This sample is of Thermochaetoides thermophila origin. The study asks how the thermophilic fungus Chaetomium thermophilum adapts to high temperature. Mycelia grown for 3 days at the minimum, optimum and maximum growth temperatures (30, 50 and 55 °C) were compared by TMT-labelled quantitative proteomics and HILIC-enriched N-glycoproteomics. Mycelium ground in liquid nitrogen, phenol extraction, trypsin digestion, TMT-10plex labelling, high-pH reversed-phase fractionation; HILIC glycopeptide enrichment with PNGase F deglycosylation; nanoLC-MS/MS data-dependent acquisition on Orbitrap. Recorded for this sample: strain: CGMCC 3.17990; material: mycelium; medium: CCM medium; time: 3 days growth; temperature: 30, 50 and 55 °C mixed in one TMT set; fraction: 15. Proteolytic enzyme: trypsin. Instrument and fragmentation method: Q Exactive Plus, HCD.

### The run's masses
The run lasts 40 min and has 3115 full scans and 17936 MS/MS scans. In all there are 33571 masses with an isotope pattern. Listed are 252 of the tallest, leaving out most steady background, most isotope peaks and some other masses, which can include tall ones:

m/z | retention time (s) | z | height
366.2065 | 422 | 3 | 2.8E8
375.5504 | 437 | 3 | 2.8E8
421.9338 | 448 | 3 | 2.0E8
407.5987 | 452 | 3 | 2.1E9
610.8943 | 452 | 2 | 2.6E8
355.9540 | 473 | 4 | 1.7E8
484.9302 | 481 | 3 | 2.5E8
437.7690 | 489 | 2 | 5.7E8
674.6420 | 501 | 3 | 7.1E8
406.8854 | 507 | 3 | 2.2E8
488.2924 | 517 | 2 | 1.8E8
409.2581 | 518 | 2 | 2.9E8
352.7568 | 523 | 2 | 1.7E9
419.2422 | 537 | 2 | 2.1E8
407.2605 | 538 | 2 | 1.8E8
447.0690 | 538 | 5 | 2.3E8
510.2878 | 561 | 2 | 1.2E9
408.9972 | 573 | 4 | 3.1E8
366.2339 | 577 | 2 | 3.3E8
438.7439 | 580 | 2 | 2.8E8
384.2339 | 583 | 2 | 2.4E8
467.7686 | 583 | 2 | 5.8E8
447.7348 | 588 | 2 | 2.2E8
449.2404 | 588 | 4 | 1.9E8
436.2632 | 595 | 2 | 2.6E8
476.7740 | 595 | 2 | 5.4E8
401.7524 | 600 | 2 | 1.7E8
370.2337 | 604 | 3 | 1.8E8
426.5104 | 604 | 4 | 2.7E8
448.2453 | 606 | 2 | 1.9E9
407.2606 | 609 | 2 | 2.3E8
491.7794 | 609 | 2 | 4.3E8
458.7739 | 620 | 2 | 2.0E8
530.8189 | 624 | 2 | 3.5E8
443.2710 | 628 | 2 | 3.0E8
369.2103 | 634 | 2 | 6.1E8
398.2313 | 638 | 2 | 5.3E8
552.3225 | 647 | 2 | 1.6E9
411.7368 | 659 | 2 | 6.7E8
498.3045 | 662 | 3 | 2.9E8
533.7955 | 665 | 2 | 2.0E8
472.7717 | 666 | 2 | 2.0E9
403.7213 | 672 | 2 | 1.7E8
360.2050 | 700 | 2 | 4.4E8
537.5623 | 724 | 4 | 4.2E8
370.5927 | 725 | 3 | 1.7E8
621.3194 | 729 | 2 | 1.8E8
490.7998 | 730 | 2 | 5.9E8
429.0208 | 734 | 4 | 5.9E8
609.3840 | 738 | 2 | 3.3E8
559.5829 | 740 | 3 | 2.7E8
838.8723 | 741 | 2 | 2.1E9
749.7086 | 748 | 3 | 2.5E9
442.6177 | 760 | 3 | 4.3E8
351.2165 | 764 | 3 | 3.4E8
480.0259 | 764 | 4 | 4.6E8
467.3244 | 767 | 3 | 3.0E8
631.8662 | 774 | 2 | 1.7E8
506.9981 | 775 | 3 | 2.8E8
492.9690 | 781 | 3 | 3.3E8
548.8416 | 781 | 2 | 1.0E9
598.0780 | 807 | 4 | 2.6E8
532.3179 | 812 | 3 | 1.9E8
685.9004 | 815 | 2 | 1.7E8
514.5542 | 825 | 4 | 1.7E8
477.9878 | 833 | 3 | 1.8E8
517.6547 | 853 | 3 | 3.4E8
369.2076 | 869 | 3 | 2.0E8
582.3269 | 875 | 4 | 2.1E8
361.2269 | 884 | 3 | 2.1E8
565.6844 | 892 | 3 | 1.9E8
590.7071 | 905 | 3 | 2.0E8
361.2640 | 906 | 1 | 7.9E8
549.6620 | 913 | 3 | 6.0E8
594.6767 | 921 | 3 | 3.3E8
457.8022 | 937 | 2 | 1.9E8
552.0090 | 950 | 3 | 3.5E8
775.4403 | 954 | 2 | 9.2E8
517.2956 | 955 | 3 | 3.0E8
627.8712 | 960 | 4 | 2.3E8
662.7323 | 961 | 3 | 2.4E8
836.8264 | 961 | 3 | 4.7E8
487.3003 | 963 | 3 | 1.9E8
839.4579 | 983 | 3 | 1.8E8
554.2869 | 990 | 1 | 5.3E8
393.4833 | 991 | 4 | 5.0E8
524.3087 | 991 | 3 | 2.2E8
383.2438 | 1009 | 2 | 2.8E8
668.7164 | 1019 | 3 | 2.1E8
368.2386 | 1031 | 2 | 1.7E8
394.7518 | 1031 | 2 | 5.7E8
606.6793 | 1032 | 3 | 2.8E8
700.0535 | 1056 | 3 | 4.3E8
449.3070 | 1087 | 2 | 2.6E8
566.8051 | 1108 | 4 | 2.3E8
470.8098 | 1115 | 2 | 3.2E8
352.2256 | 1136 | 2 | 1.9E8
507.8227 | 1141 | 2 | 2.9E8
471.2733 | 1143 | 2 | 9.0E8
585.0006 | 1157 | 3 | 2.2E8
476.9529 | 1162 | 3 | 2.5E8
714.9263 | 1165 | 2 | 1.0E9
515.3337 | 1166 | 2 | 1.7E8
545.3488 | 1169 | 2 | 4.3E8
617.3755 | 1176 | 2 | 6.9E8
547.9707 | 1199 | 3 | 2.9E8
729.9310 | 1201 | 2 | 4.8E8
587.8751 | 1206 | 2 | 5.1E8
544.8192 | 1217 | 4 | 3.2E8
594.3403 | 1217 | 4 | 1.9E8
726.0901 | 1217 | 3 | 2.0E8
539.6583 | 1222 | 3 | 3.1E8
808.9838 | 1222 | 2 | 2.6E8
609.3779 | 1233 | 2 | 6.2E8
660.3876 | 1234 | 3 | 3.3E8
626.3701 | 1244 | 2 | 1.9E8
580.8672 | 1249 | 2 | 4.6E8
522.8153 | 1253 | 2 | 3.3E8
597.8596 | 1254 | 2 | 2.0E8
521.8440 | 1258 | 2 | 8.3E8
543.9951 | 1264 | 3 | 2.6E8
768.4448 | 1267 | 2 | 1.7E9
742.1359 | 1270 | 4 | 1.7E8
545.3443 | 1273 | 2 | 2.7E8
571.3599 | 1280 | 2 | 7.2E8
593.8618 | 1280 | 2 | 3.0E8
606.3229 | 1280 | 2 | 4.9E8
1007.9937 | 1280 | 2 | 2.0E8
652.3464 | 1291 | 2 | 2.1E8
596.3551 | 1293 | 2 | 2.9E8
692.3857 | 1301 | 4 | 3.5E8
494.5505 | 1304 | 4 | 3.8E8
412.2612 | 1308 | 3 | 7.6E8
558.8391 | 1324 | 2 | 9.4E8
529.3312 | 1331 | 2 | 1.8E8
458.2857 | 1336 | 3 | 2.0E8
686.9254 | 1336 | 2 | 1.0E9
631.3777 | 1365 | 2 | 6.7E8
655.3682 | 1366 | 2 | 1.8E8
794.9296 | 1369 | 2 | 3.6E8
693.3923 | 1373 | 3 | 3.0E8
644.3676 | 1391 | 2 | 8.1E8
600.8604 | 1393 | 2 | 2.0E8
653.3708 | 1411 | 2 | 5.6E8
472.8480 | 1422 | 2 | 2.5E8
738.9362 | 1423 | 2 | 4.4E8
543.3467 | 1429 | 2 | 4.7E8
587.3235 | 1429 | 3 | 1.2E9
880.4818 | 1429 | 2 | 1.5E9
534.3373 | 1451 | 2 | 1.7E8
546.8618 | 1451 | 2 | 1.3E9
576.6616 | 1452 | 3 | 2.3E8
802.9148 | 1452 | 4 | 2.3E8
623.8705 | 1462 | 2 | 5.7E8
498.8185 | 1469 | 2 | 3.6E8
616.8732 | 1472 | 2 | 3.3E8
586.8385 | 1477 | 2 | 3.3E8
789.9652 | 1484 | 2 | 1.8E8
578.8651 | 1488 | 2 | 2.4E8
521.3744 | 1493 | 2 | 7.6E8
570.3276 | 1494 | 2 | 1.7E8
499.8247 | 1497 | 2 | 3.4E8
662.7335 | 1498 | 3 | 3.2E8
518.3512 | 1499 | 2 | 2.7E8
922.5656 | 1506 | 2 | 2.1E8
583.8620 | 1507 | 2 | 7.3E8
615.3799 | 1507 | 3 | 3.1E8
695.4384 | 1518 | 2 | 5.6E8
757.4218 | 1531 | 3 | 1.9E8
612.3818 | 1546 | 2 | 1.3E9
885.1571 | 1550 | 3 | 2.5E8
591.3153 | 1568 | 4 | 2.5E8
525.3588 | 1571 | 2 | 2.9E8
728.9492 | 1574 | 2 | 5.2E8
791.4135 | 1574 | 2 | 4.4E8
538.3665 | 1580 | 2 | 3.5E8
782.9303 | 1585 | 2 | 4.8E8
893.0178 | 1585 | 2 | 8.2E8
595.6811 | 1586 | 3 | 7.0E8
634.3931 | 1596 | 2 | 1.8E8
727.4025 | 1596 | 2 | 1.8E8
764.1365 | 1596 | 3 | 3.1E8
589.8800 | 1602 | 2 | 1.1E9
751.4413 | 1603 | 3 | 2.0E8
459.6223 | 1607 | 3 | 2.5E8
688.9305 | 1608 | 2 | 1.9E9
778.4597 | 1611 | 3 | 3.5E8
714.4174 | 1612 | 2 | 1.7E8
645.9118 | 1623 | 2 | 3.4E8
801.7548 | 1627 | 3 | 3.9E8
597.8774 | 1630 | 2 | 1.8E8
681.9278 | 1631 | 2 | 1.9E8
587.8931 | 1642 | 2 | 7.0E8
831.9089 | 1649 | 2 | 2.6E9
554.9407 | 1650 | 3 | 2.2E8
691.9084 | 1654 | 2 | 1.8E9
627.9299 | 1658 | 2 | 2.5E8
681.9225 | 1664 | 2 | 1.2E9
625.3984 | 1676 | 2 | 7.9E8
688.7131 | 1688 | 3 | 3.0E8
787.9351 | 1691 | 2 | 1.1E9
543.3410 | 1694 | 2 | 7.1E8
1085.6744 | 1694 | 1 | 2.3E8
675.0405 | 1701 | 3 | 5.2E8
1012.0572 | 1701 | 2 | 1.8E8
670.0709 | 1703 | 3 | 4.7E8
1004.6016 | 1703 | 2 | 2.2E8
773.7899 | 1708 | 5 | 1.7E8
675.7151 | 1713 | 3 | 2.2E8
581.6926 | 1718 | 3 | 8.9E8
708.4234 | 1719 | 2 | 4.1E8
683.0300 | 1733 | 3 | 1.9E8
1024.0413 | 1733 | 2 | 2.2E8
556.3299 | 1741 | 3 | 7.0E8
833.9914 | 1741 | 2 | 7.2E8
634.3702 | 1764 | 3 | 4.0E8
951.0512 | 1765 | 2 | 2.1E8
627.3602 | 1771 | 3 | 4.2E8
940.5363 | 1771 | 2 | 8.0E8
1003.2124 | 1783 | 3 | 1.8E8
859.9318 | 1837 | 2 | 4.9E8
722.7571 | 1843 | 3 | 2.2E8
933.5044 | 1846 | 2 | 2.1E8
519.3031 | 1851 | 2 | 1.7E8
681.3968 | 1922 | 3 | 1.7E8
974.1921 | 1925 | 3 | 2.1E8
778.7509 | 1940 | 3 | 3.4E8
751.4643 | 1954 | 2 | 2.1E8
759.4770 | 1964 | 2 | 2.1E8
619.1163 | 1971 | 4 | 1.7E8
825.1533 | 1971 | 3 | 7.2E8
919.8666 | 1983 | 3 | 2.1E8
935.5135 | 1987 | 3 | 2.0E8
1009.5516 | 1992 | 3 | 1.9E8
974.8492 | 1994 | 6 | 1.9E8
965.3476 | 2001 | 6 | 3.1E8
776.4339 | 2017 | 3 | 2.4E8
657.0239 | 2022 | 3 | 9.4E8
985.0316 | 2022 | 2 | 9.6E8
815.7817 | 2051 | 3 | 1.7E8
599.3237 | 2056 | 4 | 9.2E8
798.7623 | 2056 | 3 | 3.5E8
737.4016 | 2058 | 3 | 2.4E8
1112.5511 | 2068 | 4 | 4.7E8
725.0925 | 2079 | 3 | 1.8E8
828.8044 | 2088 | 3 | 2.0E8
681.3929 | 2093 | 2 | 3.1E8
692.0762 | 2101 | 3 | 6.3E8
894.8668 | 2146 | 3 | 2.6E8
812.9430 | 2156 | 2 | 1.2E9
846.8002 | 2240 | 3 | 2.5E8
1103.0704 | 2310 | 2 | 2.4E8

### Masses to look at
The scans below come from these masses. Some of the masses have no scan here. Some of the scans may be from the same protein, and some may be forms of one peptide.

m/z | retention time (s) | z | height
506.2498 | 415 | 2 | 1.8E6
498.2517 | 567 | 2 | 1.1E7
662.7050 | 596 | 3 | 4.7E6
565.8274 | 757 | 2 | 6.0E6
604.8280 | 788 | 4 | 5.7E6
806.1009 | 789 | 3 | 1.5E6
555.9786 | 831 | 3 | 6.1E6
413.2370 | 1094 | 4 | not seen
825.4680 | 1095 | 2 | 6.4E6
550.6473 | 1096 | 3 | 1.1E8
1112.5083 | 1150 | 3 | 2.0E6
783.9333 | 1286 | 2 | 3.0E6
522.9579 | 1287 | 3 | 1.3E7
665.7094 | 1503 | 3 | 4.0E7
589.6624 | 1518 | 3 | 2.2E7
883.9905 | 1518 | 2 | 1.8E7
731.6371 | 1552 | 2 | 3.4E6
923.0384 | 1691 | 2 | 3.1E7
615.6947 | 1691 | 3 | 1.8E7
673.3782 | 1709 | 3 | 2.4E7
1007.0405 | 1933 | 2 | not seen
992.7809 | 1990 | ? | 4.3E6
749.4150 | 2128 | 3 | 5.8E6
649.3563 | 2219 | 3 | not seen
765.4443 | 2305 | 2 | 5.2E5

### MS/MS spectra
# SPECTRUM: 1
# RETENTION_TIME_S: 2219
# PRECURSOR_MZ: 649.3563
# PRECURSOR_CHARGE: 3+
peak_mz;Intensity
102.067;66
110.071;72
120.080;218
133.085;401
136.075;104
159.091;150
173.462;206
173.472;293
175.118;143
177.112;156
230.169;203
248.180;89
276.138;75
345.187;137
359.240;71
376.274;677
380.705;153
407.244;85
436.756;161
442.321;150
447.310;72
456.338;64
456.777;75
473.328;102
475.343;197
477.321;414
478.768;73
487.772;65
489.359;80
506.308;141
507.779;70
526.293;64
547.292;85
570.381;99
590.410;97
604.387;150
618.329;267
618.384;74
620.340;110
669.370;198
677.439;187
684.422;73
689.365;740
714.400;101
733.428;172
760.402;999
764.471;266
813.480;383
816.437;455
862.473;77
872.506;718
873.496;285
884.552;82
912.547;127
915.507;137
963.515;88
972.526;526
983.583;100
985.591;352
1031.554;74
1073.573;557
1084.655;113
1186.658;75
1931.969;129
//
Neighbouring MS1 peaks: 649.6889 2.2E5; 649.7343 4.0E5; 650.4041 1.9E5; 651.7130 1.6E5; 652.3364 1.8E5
Peaks accounted for:
120.080 imm(F)
136.075 imm(Y)
175.118 y1+
230.169 tag ion
359.240 y3+
506.308 y4+
547.292 b3+
618.329 b4+
620.340 y11-H2O++
669.370 y5+
689.365 b5+
760.402 b6+
816.437 y6+
915.507 y7+
972.526 y8+
1031.554 b9+
1073.573 y9+
1186.658 y10+
Potential peptides:
1) (+229.16)-DTTAAAITGVFYFLAR - 99%
From: Putative cytochrome P450 protein (CTHT_0012430, G0S158, Chaetomium thermophilum)

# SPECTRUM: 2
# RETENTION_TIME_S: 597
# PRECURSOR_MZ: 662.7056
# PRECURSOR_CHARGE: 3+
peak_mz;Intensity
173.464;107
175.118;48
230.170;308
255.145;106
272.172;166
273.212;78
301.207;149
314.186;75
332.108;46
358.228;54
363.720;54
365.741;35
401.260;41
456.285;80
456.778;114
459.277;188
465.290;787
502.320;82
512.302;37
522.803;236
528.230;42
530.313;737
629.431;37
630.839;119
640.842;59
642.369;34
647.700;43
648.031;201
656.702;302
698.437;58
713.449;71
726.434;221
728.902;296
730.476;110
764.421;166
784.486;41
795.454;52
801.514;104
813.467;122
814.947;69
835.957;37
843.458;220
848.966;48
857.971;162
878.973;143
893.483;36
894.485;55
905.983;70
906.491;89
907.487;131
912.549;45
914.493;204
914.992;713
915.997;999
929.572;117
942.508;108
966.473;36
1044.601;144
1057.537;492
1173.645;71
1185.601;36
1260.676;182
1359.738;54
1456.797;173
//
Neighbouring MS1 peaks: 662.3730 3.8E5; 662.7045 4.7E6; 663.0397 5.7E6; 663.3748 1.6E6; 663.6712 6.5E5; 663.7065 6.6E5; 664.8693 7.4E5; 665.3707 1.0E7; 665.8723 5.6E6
Peaks accounted for:
175.118 y1+
230.170 tag ion
255.145 y2-NH3+
272.172 y2+
273.212 a1+
301.207 b1+
332.108 int. SED
358.228 b2+
365.741 y4++
401.260 y5++
456.285 y6-H2O++
456.778 y6-NH3++
459.277 b3+
465.290 y6++
502.320 a4+
512.302 b4-H2O+
522.803 y7++
528.230 int. PVSED
530.313 b4+
629.431 y3+
630.839 y9++
656.702 precursor-H2O+++
698.437 a6+
713.449 y4-NH3+
726.434 b6+
728.902 y11++
730.476 y4+
764.421 y12++
784.486 y5-NH3+
795.454 b7-H2O+
801.514 y5+
813.467 b7+
814.947 y13++
843.458 y14++
848.966 b13-H2O++
857.971 b13++
906.491 b14++
912.549 y6-NH3+
929.572 y6+
942.508 b8+
1044.601 y7+
1057.537 b9+
1173.645 y8+
1185.601 b10+
1260.676 y9+
1359.738 y10+
1456.797 y11+
Potential peptides:
1) (+229.16)-AGTAPVSEDQATK(+229.16)PR - 99%
From: Myotubularin phosphatase domain-containing protein (CTHT_0026370, G0S6I8, Chaetomium thermophilum)

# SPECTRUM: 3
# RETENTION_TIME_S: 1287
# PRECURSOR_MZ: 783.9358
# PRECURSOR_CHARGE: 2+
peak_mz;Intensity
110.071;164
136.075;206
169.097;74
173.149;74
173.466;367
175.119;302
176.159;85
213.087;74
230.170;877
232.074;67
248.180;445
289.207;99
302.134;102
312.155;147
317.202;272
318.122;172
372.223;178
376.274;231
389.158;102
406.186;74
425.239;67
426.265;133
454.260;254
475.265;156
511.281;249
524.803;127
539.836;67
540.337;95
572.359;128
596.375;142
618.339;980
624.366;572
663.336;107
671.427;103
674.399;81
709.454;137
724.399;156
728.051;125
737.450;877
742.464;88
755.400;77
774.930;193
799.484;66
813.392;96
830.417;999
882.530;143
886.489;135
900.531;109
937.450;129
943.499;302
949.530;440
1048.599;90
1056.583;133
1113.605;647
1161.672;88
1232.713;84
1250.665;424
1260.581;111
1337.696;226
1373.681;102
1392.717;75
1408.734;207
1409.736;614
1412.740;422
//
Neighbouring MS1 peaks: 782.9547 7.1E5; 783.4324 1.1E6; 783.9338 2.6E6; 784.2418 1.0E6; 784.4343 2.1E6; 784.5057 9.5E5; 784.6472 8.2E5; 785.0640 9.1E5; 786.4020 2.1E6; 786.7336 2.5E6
Peaks accounted for:
110.071 imm(H)
175.119 y1+
213.087 int. PD
230.170 tag ion
232.074 int. AC(+57.02)
289.207 a1+
312.155 int. PDV
317.202 b1+
318.122 y2-NH3+
389.158 y3-NH3+
406.186 y3+
425.239 int. IPDV
426.265 a2+
454.260 b2+
475.265 b7++
511.281 b3+
524.803 b8++
596.375 a4+
618.339 y5+
624.366 b4+
709.454 a5+
737.450 b5+
774.930 precursor-H2O++
813.392 y7-NH3+
830.417 y7+
943.499 y8+
949.530 b7+
1048.599 b8+
1056.583 y9+
1113.605 y10+
1161.672 b9+
1232.713 b10+
1250.665 y11+
Potential peptides:
1) (+229.16)-SHGLIPDVIAC(+57.02)R - 99%
From: CTP synthase (CTHT_0000390, G0RXU2, Chaetomium thermophilum)

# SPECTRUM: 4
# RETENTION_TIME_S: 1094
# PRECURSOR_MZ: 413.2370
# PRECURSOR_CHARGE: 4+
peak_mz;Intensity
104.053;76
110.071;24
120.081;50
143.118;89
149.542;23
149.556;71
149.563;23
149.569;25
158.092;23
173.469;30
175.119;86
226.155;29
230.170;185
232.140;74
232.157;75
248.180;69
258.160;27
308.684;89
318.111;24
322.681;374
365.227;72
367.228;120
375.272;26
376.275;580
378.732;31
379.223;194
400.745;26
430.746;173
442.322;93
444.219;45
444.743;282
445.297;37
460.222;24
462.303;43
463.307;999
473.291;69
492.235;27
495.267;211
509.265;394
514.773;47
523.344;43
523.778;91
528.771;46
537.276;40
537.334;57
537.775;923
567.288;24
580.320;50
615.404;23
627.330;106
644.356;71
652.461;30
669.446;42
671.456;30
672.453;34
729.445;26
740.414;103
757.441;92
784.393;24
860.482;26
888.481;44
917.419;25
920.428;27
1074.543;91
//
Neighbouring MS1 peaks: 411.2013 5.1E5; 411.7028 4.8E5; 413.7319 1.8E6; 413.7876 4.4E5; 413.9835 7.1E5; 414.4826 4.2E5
Peaks accounted for:
104.053 imm(M)
230.170 tag ion
232.157 y2++
258.160 b2++
318.111 int. MEG
322.681 b3++
376.275 y1+
379.223 b4++
444.743 b5++
445.297 y2-H2O+
463.307 y2+
509.265 b6++
528.771 b7-H2O++
537.775 b7++
615.404 y4-H2O+
627.330 b3-NH3+
644.356 b3+
729.445 a4+
740.414 b4-NH3+
757.441 b4+
860.482 a5+
888.481 b5+
1074.543 b7+
Potential peptides:
1) (+229.16)-REEIMEGLSK(+229.16) - 99%
From: glutamine--fructose-6-phosphate transaminase (isomerizing) (CTHT_0003740, G0RZP9, Chaetomium thermophilum)

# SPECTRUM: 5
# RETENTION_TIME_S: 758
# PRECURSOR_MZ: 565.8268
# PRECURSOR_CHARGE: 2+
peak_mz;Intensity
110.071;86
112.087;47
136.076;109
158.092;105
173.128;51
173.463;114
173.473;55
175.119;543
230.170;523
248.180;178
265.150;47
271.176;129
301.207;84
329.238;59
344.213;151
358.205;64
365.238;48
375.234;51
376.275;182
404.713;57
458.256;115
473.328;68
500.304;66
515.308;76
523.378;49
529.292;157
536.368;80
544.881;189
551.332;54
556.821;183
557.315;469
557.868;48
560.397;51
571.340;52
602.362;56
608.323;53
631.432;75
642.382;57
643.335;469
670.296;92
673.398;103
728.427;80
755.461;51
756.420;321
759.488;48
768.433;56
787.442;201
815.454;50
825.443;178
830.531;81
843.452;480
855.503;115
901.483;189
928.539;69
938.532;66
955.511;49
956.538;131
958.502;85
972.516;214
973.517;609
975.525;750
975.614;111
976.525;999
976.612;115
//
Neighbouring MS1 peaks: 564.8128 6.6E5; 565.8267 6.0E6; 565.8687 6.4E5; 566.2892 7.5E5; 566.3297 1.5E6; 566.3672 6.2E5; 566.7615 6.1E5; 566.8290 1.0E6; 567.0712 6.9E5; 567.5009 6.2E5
Peaks accounted for:
112.087 imm(R-NH3)
158.092 y1-NH3+
175.119 y1+
230.170 tag ion
271.176 y2-NH3+
344.213 b1+
358.205 y3-NH3+
375.234 y3+
458.256 b2+
529.292 b3+
556.821 precursor-H2O++
557.315 precursor-NH3++
602.362 y5+
643.335 b4+
673.398 y6+
728.427 a5+
756.420 b5+
787.442 y7+
815.454 a6+
825.443 b6-H2O+
843.452 b6+
928.539 a7+
938.532 b7-H2O+
956.538 b7+
Potential peptides:
1) (+229.16)-NNANLSLR - 99%
From: UBA domain-containing protein (CTHT_0065230, G0SG67, Chaetomium thermophilum)
Likely also present: (+229.16)-AAQAALK(+229.16), 2+, precursor 565.87. Ions: y1+ 376.275, b3+ 500.304, y3+ 560.397, b4+ 571.340, y4+ 631.432, b6+ 755.461, y5+ 759.488, y6+ 830.531

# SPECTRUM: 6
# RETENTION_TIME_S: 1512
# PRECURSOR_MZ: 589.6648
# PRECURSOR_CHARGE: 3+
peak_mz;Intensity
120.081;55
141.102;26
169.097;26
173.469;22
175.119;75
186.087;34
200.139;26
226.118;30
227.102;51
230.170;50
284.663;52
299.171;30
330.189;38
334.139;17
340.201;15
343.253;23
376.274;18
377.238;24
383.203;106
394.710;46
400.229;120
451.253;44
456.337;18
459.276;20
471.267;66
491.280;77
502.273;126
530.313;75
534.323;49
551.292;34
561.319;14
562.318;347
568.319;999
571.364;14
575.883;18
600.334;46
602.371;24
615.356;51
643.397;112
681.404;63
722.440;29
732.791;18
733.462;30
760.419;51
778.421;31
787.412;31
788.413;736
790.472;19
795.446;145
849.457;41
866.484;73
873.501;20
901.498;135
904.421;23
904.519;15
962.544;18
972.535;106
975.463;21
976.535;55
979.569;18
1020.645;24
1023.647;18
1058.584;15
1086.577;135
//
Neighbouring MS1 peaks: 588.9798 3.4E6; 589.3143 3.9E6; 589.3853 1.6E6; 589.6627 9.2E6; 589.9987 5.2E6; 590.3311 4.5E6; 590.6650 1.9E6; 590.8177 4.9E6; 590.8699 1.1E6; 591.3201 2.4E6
Peaks accounted for:
120.081 imm(F)
141.102 int. AP-CO
169.097 int. AP
175.119 y1+
186.087 int. NA
226.118 int. PQ
227.102 int. PE
230.170 tag ion
284.663 y5++
299.171 int. LAN
377.238 b1+
383.203 y3-NH3+
400.229 y3+
471.267 y4+
491.280 b2+
534.323 a3+
551.292 y5-NH3+
562.318 b3+
568.319 y5+
681.404 y6+
760.419 a5+
778.421 y7-NH3+
788.413 b5+
795.446 y7+
849.457 y8-NH3+
866.484 y8+
873.501 a6+
901.498 b6+
962.544 y9-NH3+
972.535 b7+
979.569 y9+
1058.584 a8+
1086.577 b8+
Potential peptides:
1) (+229.16)-FNAPELANLPAPQR - 99%
From: HMG box domain-containing protein (CTHT_0009550, G0S0C7, Chaetomium thermophilum)

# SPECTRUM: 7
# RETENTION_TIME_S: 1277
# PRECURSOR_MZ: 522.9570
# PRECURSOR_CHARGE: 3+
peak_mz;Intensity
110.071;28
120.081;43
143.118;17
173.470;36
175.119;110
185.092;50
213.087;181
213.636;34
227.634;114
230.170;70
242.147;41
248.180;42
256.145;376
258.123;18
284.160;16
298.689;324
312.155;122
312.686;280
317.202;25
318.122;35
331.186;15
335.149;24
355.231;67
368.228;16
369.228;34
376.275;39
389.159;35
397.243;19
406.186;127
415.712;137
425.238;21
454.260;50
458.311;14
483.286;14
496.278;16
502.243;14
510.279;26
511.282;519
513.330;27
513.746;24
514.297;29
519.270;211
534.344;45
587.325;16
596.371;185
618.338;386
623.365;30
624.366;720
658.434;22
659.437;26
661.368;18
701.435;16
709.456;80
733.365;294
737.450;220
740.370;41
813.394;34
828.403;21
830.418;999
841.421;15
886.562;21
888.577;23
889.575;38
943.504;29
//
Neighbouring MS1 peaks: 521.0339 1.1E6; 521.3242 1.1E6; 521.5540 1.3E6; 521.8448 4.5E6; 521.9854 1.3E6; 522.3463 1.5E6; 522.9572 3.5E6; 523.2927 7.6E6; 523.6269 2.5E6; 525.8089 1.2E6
Same neutral mass as scan 3, at another charge and at about the same time. Shared peaks include scan 3's b3+, b4+, b5+, y1+, y3+, y5+, y7+ and y8+.
Peaks accounted for:
110.071 imm(H)
175.119 y1+
185.092 int. PD-CO
213.087 int. PD
227.634 b2++
230.170 tag ion
256.145 b3++
312.155 int. PDV
312.686 b4++
317.202 b1+
318.122 y2-NH3+
335.149 y2+
369.228 b5++
389.159 y3-NH3+
406.186 y3+
415.712 y7++
425.238 int. IPDV
454.260 b2+
483.286 a3+
496.278 int. PDVIA
502.243 y4-NH3+
511.282 b3+
519.270 y4+
596.371 a4+
618.338 y5+
624.366 b4+
709.456 a5+
733.365 y6+
737.450 b5+
813.394 y7-NH3+
830.418 y7+
943.504 y8+
Potential peptides:
1) (+229.16)-SHGLIPDVIAC(+57.02)R - 99%
From: CTP synthase (CTHT_0000390, G0RXU2, Chaetomium thermophilum)

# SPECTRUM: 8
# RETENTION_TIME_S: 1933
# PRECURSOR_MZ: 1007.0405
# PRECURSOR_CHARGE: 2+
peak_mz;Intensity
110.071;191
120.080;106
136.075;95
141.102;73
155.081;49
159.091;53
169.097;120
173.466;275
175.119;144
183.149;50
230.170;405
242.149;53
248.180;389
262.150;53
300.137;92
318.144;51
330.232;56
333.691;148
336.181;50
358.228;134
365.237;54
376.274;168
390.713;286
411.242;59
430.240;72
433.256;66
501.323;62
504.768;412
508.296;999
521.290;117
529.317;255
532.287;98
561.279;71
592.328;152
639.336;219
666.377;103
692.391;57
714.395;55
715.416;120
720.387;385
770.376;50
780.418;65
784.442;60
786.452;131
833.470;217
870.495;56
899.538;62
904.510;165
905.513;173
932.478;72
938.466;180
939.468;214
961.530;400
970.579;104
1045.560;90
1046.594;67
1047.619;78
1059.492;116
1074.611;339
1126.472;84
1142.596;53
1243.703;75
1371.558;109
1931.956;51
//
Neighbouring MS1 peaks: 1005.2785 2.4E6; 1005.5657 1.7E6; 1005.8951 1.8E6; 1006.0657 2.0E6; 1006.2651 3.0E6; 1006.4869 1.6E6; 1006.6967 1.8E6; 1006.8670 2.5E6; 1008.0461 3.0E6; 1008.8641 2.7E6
Peaks accounted for: no ion series assigned
Potential peptides: none found

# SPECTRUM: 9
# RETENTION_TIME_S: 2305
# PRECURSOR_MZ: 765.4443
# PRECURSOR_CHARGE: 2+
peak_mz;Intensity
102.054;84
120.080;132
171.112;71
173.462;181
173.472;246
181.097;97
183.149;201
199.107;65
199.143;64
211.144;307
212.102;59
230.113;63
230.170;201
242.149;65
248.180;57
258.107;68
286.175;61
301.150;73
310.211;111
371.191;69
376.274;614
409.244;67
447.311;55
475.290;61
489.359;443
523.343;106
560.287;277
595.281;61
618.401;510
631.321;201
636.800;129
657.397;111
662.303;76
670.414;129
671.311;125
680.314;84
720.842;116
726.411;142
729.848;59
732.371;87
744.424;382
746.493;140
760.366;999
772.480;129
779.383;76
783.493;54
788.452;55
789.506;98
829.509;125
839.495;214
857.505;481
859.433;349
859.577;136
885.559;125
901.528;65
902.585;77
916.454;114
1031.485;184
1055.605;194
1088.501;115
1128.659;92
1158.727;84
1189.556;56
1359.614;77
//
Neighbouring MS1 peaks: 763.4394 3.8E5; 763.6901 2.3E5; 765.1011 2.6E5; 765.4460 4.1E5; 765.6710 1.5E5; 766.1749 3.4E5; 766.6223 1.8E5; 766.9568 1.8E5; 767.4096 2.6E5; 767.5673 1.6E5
Peaks accounted for: no ion series assigned
Potential peptides: no confident match

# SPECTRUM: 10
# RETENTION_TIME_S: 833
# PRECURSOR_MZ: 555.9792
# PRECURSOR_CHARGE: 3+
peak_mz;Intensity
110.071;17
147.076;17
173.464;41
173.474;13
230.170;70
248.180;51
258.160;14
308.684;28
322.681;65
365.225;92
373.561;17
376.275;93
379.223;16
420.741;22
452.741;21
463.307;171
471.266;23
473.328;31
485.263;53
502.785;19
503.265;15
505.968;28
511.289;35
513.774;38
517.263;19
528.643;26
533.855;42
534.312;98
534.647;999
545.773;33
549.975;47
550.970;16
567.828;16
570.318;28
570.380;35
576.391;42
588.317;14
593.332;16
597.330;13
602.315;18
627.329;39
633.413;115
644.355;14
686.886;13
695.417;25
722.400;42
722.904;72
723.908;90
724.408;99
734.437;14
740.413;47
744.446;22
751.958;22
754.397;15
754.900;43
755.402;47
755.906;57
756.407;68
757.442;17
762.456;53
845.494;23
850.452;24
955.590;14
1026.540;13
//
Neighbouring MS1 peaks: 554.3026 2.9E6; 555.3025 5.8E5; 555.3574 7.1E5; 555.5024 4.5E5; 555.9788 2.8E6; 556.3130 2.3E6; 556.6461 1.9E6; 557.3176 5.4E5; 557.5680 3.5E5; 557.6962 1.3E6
Relative to scan 4, this peptide measures about 16.00 Da heavier. The peaks in common include that scan's b2++, b3+, b3++, b4+, b4++, y1+ and y2+. Moved by the same mass, divided by the ion's charge: that scan's b5++ to 452.741, b6++ to 517.263, b7++ to 545.773.
Peaks accounted for:
230.170 tag ion
258.160 b2++
322.681 b3++
376.275 y1+
379.223 b4++
452.741 b5++
463.307 y2+
502.785 y7-H2O++
517.263 b6++
534.647 precursor-CH4SO+++
545.773 b7++
549.975 precursor-H2O+++
576.391 y3+
602.315 b8++
627.329 b3-NH3+
633.413 y4+
644.355 b3+
740.413 b4-NH3+
744.446 y5-H2O+
757.442 b4+
762.456 y5+
845.494 y6-CH4SO+
1026.540 b7-CH4SO+
Potential peptides:
1) (+229.16)-REEIM(+15.99)EGLSK(+229.16) - 99%
From: glutamine--fructose-6-phosphate transaminase (isomerizing) (CTHT_0003740, G0RZP9, Chaetomium thermophilum)

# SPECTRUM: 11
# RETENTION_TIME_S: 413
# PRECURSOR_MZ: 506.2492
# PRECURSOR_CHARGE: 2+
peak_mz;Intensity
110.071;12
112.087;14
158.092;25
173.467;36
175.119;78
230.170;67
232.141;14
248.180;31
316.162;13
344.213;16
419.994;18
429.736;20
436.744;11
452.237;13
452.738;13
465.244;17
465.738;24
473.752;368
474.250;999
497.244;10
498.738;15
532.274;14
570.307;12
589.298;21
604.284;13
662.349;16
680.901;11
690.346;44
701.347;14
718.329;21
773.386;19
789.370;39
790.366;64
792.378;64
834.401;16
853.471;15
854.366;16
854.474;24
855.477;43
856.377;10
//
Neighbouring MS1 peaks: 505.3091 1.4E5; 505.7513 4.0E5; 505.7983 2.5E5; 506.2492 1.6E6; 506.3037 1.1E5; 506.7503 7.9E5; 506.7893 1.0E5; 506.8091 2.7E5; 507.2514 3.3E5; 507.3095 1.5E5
Peaks accounted for:
112.087 imm(R-NH3)
158.092 y1-NH3+
175.119 y1+
230.170 tag ion
344.213 b1+
474.250 precursor-CH4SO++
497.244 precursor-H2O++
532.274 b3+
589.298 b4+
604.284 y6-CH4SO+
662.349 a5+
690.346 b5+
773.386 b6-CH4SO+
Potential peptides:
1) (+229.16)-NMGGTM(+15.99)R - 90%
From: CTP synthase (CTHT_0000390, G0RXU2, Chaetomium thermophilum)

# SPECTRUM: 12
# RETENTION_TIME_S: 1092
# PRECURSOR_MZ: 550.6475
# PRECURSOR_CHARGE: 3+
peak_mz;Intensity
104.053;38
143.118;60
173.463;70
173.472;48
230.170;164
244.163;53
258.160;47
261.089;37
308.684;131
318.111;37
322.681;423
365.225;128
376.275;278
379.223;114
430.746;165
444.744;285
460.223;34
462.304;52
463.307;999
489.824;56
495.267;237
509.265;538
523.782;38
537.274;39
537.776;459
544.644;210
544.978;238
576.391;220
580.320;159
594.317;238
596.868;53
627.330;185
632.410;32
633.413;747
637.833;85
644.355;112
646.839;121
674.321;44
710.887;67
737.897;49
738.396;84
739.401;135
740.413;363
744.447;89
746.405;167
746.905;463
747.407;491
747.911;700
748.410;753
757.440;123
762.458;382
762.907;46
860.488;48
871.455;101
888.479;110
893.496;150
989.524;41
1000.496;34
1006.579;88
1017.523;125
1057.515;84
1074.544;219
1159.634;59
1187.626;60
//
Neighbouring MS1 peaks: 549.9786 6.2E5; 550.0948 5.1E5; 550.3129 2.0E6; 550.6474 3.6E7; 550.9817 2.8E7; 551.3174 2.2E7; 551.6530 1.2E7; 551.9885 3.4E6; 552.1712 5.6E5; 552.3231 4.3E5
Same neutral mass as scan 4, in a different charge state and at about the same time. Recurring here: that scan's b4++, b5+, b5++, b6++, b7+, b7++, y1+ and y2+.
Peaks accounted for:
104.053 imm(M)
230.170 tag ion
258.160 b2++
261.089 int. ME
318.111 int. MEG
322.681 b3++
376.275 y1+
379.223 b4++
444.744 b5++
463.307 y2+
509.265 b6++
537.776 b7++
544.644 precursor-H2O+++
544.978 precursor-H2O+++ M+1
576.391 y3+
594.317 b8++
627.330 b3-NH3+
633.413 y4+
637.833 b9++
644.355 b3+
740.413 b4-NH3+
744.447 y5-H2O+
757.440 b4+
762.458 y5+
860.488 a5+
871.455 b5-NH3+
888.479 b5+
893.496 y6+
989.524 a6+
1000.496 b6-NH3+
1006.579 y7+
1017.523 b6+
1057.515 b7-NH3+
1074.544 b7+
1159.634 a8+
1187.626 b8+
Potential peptides:
1) (+229.16)-REEIMEGLSK(+229.16) - 99%
From: glutamine--fructose-6-phosphate transaminase (isomerizing) (CTHT_0003740, G0RZP9, Chaetomium thermophilum)

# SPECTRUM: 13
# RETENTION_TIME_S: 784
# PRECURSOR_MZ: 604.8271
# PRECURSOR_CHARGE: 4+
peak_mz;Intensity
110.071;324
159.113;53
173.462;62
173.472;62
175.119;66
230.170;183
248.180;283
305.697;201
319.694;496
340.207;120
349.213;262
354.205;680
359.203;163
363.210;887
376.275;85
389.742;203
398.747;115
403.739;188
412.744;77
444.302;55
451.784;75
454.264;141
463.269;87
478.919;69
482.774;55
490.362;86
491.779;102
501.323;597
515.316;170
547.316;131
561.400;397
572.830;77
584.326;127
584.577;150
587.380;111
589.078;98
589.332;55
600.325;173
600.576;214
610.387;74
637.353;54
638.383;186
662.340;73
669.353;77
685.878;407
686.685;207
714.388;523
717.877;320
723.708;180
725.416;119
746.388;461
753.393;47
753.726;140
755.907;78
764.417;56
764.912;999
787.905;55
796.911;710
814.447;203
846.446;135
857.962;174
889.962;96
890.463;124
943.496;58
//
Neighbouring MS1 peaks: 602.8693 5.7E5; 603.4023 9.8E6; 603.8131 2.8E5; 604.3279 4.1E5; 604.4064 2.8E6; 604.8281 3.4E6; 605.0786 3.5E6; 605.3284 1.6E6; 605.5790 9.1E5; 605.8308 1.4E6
Peaks accounted for:
110.071 imm(H)
175.119 y1+
230.170 tag ion
319.694 b4++
354.205 b5-H2O++
363.210 b5++
403.739 b6-H2O++
412.744 b6++
444.302 b2+
454.264 b7-H2O++
463.269 b7++
478.919 y10+++
482.774 b8-H2O++
491.779 b8++
501.323 b3+
515.316 y7-CH4SO++
547.316 y7++
600.325 precursor-H2O++++
600.576 precursor-NH3++++
610.387 a4+
637.353 y9-CH4SO++
638.383 b4+
662.340 b11++
669.353 y9++
685.878 y10-CH4SO++
714.388 y11-CH4SO++
717.877 y10++
725.416 b5+
746.388 y11++
764.912 y12-CH4SO++
787.905 y12-H2O++
796.911 y12++
814.447 y13-CH4SO++
846.446 y13++
857.962 y14-CH4SO++
889.962 y14++
890.463 y14++ M+1
Potential peptides:
1) (+229.16)-TIGHSVTGPEDTM(+15.99)AELK(+229.16)R - 99%
From: Phosphomannomutase (CTHT_0053830, G0SBJ8, Chaetomium thermophilum)

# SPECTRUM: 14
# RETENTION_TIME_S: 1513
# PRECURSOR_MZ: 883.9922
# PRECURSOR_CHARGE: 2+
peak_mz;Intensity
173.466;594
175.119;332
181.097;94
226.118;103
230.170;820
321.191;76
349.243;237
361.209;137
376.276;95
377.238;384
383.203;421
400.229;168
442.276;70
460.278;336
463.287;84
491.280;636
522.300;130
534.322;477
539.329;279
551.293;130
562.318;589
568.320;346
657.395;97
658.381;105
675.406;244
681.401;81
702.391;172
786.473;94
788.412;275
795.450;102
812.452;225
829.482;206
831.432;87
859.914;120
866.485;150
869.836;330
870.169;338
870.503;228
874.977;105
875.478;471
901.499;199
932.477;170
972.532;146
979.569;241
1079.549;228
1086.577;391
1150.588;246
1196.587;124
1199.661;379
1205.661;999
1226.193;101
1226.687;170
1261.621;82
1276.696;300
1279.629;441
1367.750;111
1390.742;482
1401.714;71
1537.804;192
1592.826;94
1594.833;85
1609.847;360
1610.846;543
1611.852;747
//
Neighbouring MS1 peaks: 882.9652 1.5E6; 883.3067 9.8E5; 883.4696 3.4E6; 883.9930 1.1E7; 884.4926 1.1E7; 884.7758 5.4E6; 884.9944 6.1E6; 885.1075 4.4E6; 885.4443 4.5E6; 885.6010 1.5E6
The same neutral mass as scan 6, at another charge and at about the same time. The peaks in common include that scan's b8+, y1+, y3+, y5+, y6+, y7+, y8+ and y9+.
Peaks accounted for:
175.119 y1+
226.118 int. PQ
230.170 tag ion
349.243 a1+
377.238 b1+
383.203 y3-NH3+
400.229 y3+
463.287 a2+
491.280 b2+
534.322 a3+
551.293 y5-NH3+
562.318 b3+
568.320 y5+
681.401 y6+
788.412 b5+
795.450 y7+
866.485 y8+
874.977 precursor-H2O++
875.478 precursor-NH3++
901.499 b6+
972.532 b7+
979.569 y9+
1086.577 b8+
1199.661 b9+
1205.661 y11+
1276.696 y12+
1367.750 b11+
1390.742 y13+
Potential peptides:
1) (+229.16)-FNAPELANLPAPQR - 99%
From: HMG box domain-containing protein (CTHT_0009550, G0S0C7, Chaetomium thermophilum)

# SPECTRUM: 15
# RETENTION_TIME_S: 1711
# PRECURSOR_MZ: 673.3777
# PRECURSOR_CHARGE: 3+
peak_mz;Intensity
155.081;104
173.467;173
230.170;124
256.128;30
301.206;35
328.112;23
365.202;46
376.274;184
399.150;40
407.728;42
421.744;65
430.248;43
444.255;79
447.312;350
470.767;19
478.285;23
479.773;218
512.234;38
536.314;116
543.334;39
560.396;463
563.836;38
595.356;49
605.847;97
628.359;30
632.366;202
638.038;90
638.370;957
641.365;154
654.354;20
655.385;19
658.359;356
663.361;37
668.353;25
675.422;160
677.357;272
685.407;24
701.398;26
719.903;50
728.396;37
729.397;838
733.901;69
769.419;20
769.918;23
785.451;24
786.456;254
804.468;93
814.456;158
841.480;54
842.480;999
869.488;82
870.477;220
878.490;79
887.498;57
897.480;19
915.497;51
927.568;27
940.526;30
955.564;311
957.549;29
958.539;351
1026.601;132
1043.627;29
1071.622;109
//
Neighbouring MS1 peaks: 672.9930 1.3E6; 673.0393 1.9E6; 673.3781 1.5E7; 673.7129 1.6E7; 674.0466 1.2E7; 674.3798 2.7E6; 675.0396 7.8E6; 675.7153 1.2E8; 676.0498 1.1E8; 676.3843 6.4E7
Peaks accounted for: no ion series assigned
Potential peptides: no confident match

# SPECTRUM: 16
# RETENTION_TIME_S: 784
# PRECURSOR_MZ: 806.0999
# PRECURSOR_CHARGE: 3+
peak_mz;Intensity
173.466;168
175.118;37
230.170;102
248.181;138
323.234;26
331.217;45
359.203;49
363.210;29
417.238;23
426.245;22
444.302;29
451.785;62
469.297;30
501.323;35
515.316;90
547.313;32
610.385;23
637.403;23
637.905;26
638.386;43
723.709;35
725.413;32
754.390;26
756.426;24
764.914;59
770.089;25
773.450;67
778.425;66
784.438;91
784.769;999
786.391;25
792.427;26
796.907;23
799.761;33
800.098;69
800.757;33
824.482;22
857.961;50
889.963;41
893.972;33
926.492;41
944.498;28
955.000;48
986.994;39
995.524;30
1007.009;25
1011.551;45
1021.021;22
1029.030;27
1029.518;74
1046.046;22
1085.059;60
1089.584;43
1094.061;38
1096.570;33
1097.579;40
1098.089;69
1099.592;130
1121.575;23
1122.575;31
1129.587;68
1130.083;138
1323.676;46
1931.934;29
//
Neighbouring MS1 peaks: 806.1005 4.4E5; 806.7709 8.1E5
The same neutral mass as scan 13, in a different charge state and at about the same time. Shared peaks include scan 13's b3+, b4+, b5+, b5++, y1+, y7++, y12++ and y14++.
Peaks accounted for:
175.118 y1+
230.170 tag ion
323.234 y3++
331.217 b1+
363.210 b5++
444.302 b2+
501.323 b3+
515.316 y7-CH4SO++
547.313 y7++
610.385 a4+
638.386 b4+
725.413 b5+
764.914 y12-CH4SO++
784.769 precursor-CH4SO+++
786.391 b13++
796.907 y12++
800.098 precursor-H2O+++
824.482 b6+
857.961 y14-CH4SO++
889.963 y14++
955.000 y16-CH4SO++
986.994 y16++
1121.575 b17++
1323.676 b11+
Potential peptides:
1) (+229.16)-TIGHSVTGPEDTM(+15.99)AELK(+229.16)R - 99%
From: Phosphomannomutase (CTHT_0053830, G0SBJ8, Chaetomium thermophilum)

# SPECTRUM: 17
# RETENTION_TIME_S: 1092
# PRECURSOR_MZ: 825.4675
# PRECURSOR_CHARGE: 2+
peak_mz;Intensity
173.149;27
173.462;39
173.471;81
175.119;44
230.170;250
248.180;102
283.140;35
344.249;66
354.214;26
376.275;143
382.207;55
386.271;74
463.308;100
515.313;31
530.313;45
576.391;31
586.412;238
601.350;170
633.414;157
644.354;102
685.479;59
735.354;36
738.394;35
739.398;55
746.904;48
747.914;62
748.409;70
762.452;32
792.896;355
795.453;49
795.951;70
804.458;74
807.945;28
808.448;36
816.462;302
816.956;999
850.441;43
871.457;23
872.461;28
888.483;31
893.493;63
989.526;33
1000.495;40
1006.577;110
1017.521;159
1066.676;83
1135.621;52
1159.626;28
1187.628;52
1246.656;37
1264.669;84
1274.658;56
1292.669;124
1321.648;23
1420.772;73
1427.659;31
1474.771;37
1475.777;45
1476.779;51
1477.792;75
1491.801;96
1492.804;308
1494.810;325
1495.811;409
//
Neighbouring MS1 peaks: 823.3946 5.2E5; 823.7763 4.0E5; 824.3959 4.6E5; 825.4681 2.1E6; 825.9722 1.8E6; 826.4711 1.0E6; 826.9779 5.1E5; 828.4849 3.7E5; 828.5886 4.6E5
The same neutral mass as scan 12, in a different charge state and at about the same time. Recurring here: that scan's b8+, y1+, y2+, y3+, y4+, y5+, y6+ and y7+.
Peaks accounted for:
230.170 tag ion
376.275 y1+
386.271 b1+
463.308 y2+
515.313 b2+
576.391 y3+
633.414 y4+
644.354 b3+
762.452 y5+
816.462 precursor-H2O++
816.956 precursor-NH3++
871.457 b5-NH3+
888.483 b5+
893.493 y6+
989.526 a6+
1000.495 b6-NH3+
1006.577 y7+
1017.521 b6+
1135.621 y8+
1159.626 a8+
1187.628 b8+
1246.656 y9-H2O+
1264.669 y9+
1274.658 b9+
Potential peptides:
1) (+229.16)-REEIMEGLSK(+229.16) - 99%
From: glutamine--fructose-6-phosphate transaminase (isomerizing) (CTHT_0003740, G0RZP9, Chaetomium thermophilum)

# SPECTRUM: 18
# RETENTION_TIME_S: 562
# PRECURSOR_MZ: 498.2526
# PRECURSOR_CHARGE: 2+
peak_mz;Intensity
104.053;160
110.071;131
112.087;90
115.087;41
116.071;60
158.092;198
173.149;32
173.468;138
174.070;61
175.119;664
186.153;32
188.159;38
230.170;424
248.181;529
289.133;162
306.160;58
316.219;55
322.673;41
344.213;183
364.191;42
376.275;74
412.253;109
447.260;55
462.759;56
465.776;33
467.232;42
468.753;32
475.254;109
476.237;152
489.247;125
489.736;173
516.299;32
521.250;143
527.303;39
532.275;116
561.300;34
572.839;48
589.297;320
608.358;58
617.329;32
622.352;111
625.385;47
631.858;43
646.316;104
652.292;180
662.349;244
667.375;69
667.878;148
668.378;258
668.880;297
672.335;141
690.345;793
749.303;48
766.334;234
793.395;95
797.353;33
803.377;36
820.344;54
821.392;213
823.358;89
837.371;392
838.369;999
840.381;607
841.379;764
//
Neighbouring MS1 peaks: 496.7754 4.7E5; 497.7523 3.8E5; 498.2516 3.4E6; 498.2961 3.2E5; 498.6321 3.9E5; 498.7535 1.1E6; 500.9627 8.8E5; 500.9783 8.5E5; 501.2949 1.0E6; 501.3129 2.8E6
Relative to scan 11, the neutral mass is about 15.99 Da lighter. Shared peaks include that scan's b1+, b3+, b4+, b5+ and y1+.
Peaks accounted for:
104.053 imm(M)
112.087 imm(R-NH3)
158.092 y1-NH3+
175.119 y1+
230.170 tag ion
289.133 y2-NH3+
306.160 y2+
316.219 a1+
344.213 b1+
447.260 a2+
475.254 b2+
489.247 precursor-H2O++
489.736 precursor-NH3++
521.250 y5+
532.275 b3+
561.300 a4+
589.297 b4+
652.292 y6+
662.349 a5+
672.335 b5-H2O+
690.345 b5+
793.395 a6+
803.377 b6-H2O+
821.392 b6+
Potential peptides:
1) (+229.16)-NMGGTMR - 99%
From: CTP synthase (CTHT_0000390, G0RXU2, Chaetomium thermophilum)

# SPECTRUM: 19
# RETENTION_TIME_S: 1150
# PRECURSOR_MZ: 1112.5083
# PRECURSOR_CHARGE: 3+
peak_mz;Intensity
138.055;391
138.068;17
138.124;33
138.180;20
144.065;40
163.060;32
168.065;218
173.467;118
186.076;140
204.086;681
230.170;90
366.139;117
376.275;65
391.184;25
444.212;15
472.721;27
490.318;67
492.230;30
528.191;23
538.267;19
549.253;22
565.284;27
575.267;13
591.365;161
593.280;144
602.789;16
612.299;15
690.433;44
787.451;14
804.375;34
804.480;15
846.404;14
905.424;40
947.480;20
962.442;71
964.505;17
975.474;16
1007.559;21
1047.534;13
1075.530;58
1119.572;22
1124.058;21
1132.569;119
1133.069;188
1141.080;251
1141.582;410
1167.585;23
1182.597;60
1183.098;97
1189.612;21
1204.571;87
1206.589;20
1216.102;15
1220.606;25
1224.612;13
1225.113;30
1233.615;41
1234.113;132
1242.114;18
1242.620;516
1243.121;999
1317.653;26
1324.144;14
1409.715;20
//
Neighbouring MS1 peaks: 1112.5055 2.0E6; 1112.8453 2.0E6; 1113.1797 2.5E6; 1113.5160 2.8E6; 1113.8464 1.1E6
Peaks accounted for: no ion series assigned
Potential peptides: no reliable match

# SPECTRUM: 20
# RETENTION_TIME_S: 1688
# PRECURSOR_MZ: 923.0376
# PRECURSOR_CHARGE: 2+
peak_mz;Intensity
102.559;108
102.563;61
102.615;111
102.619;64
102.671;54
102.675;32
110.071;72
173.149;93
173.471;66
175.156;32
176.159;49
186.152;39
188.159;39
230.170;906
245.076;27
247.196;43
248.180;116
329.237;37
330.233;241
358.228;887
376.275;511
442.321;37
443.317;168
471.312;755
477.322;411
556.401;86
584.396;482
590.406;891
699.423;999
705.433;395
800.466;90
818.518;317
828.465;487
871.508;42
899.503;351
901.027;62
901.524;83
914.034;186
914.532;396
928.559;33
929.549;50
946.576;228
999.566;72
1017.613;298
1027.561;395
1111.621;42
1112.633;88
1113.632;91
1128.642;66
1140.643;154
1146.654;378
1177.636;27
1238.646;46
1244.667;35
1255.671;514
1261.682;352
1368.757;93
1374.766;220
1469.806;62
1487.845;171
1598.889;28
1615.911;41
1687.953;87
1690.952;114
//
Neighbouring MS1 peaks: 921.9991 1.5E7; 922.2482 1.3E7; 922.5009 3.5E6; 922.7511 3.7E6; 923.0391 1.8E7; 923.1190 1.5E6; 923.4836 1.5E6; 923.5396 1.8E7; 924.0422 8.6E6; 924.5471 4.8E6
Peaks accounted for:
230.170 tag ion
245.076 int. DE
330.233 a1+
358.228 b1+
376.275 y1+
443.317 a2+
471.312 b2+
477.322 y2+
556.401 a3+
584.396 b3+
590.406 y3+
699.423 b4+
705.433 y4+
800.466 a5+
818.518 y5+
828.465 b5+
871.508 a6+
899.503 b6+
914.034 precursor-H2O++
914.532 precursor-NH3++
928.559 y6-H2O+
929.549 y6-NH3+
946.576 y6+
999.566 a7+
1017.613 y7+
1027.561 b7+
1128.642 y8-H2O+
1140.643 b8+
1146.654 y8+
1238.646 b9-NH3+
1255.671 b9+
1261.682 y9+
1368.757 b10+
1374.766 y10+
1469.806 b11+
1487.845 y11+
Potential peptides:
1) (+229.16)-QLIDEAQLDLTK(+229.16) - 99%
From: glutamine--fructose-6-phosphate transaminase (isomerizing) (CTHT_0003740, G0RZP9, Chaetomium thermophilum)

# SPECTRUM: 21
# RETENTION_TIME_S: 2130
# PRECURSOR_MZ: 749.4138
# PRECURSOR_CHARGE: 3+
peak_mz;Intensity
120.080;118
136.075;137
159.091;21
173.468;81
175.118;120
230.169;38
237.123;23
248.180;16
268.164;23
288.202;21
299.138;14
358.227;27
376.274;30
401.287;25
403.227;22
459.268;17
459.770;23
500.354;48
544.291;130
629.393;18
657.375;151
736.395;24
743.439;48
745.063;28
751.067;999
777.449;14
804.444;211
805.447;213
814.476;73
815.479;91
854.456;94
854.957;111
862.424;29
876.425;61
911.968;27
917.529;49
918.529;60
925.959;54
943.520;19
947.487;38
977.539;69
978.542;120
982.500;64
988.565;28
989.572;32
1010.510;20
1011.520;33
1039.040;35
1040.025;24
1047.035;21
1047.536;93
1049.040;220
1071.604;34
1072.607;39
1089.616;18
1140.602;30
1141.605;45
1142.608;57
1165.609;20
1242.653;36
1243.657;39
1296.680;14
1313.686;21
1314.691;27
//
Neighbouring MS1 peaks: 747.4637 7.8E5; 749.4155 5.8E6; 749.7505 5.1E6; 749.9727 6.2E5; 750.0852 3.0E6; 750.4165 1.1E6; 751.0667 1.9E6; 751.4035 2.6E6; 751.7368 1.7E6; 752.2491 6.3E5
Peaks accounted for: no ion series assigned
Potential peptides: not identified

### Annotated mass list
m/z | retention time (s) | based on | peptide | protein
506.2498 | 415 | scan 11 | (+229.16)-NMGGTM(+15.99)R | CTP synthase (G0RXU2)
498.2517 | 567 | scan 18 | (+229.16)-NMGGTMR | CTP synthase (G0RXU2)
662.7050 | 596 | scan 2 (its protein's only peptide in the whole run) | (+229.16)-AGTAPVSEDQATK(+229.16)PR | Myotubularin phosphatase domain-containing protein (G0S6I8) (rests on one peptide)
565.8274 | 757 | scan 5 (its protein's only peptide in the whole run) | (+229.16)-NNANLSLR | UBA domain-containing protein (G0SG67) (rests on one peptide)
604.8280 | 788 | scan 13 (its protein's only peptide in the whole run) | (+229.16)-TIGHSVTGPEDTM(+15.99)AELK(+229.16)R | Phosphomannomutase (G0SBJ8) (rests on one peptide)
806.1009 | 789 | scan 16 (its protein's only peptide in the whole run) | (+229.16)-TIGHSVTGPEDTM(+15.99)AELK(+229.16)R | Phosphomannomutase (G0SBJ8) (rests on one peptide)
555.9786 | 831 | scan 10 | (+229.16)-REEIM(+15.99)EGLSK(+229.16) | glutamine--fructose-6-phosphate transaminase (isomerizing) (G0RZP9)
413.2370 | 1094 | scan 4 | (+229.16)-REEIMEGLSK(+229.16) | glutamine--fructose-6-phosphate transaminase (isomerizing) (G0RZP9)
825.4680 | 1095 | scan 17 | (+229.16)-REEIMEGLSK(+229.16) | glutamine--fructose-6-phosphate transaminase (isomerizing) (G0RZP9)
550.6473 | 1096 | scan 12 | (+229.16)-REEIMEGLSK(+229.16) | glutamine--fructose-6-phosphate transaminase (isomerizing) (G0RZP9)
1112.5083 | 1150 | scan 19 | unknown | -
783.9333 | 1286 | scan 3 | (+229.16)-SHGLIPDVIAC(+57.02)R | CTP synthase (G0RXU2)
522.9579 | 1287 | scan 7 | (+229.16)-SHGLIPDVIAC(+57.02)R | CTP synthase (G0RXU2)
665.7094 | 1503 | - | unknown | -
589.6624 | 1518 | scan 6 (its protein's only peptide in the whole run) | (+229.16)-FNAPELANLPAPQR | HMG box domain-containing protein (G0S0C7) (rests on one peptide)
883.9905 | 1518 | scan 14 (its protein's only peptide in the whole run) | (+229.16)-FNAPELANLPAPQR | HMG box domain-containing protein (G0S0C7) (rests on one peptide)
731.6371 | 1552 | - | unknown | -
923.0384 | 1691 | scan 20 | (+229.16)-QLIDEAQLDLTK(+229.16) | glutamine--fructose-6-phosphate transaminase (isomerizing) (G0RZP9)
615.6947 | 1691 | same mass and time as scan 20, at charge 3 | (+229.16)-QLIDEAQLDLTK(+229.16) | glutamine--fructose-6-phosphate transaminase (isomerizing) (G0RZP9)
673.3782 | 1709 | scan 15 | unknown | -
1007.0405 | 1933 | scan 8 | unknown | -
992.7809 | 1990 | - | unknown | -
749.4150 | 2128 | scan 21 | unknown | -
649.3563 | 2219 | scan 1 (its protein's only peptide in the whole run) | (+229.16)-DTTAAAITGVFYFLAR | Putative cytochrome P450 protein (G0S158) (rests on one peptide)
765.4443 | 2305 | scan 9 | unknown | -

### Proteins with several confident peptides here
- Scans 3, 7, 11 and 18: 2 peptides of CTP synthase (CTHT_0000390, G0RXU2, Chaetomium thermophilum). These scans cover residues 204-215 and 447-453 of its 580 residues.
- Scans 4, 10, 12, 17 and 20: 2 peptides of glutamine--fructose-6-phosphate transaminase (isomerizing) (CTHT_0003740, G0RZP9, Chaetomium thermophilum). These scans cover residues 113-124 and 573-582 of its 752 residues.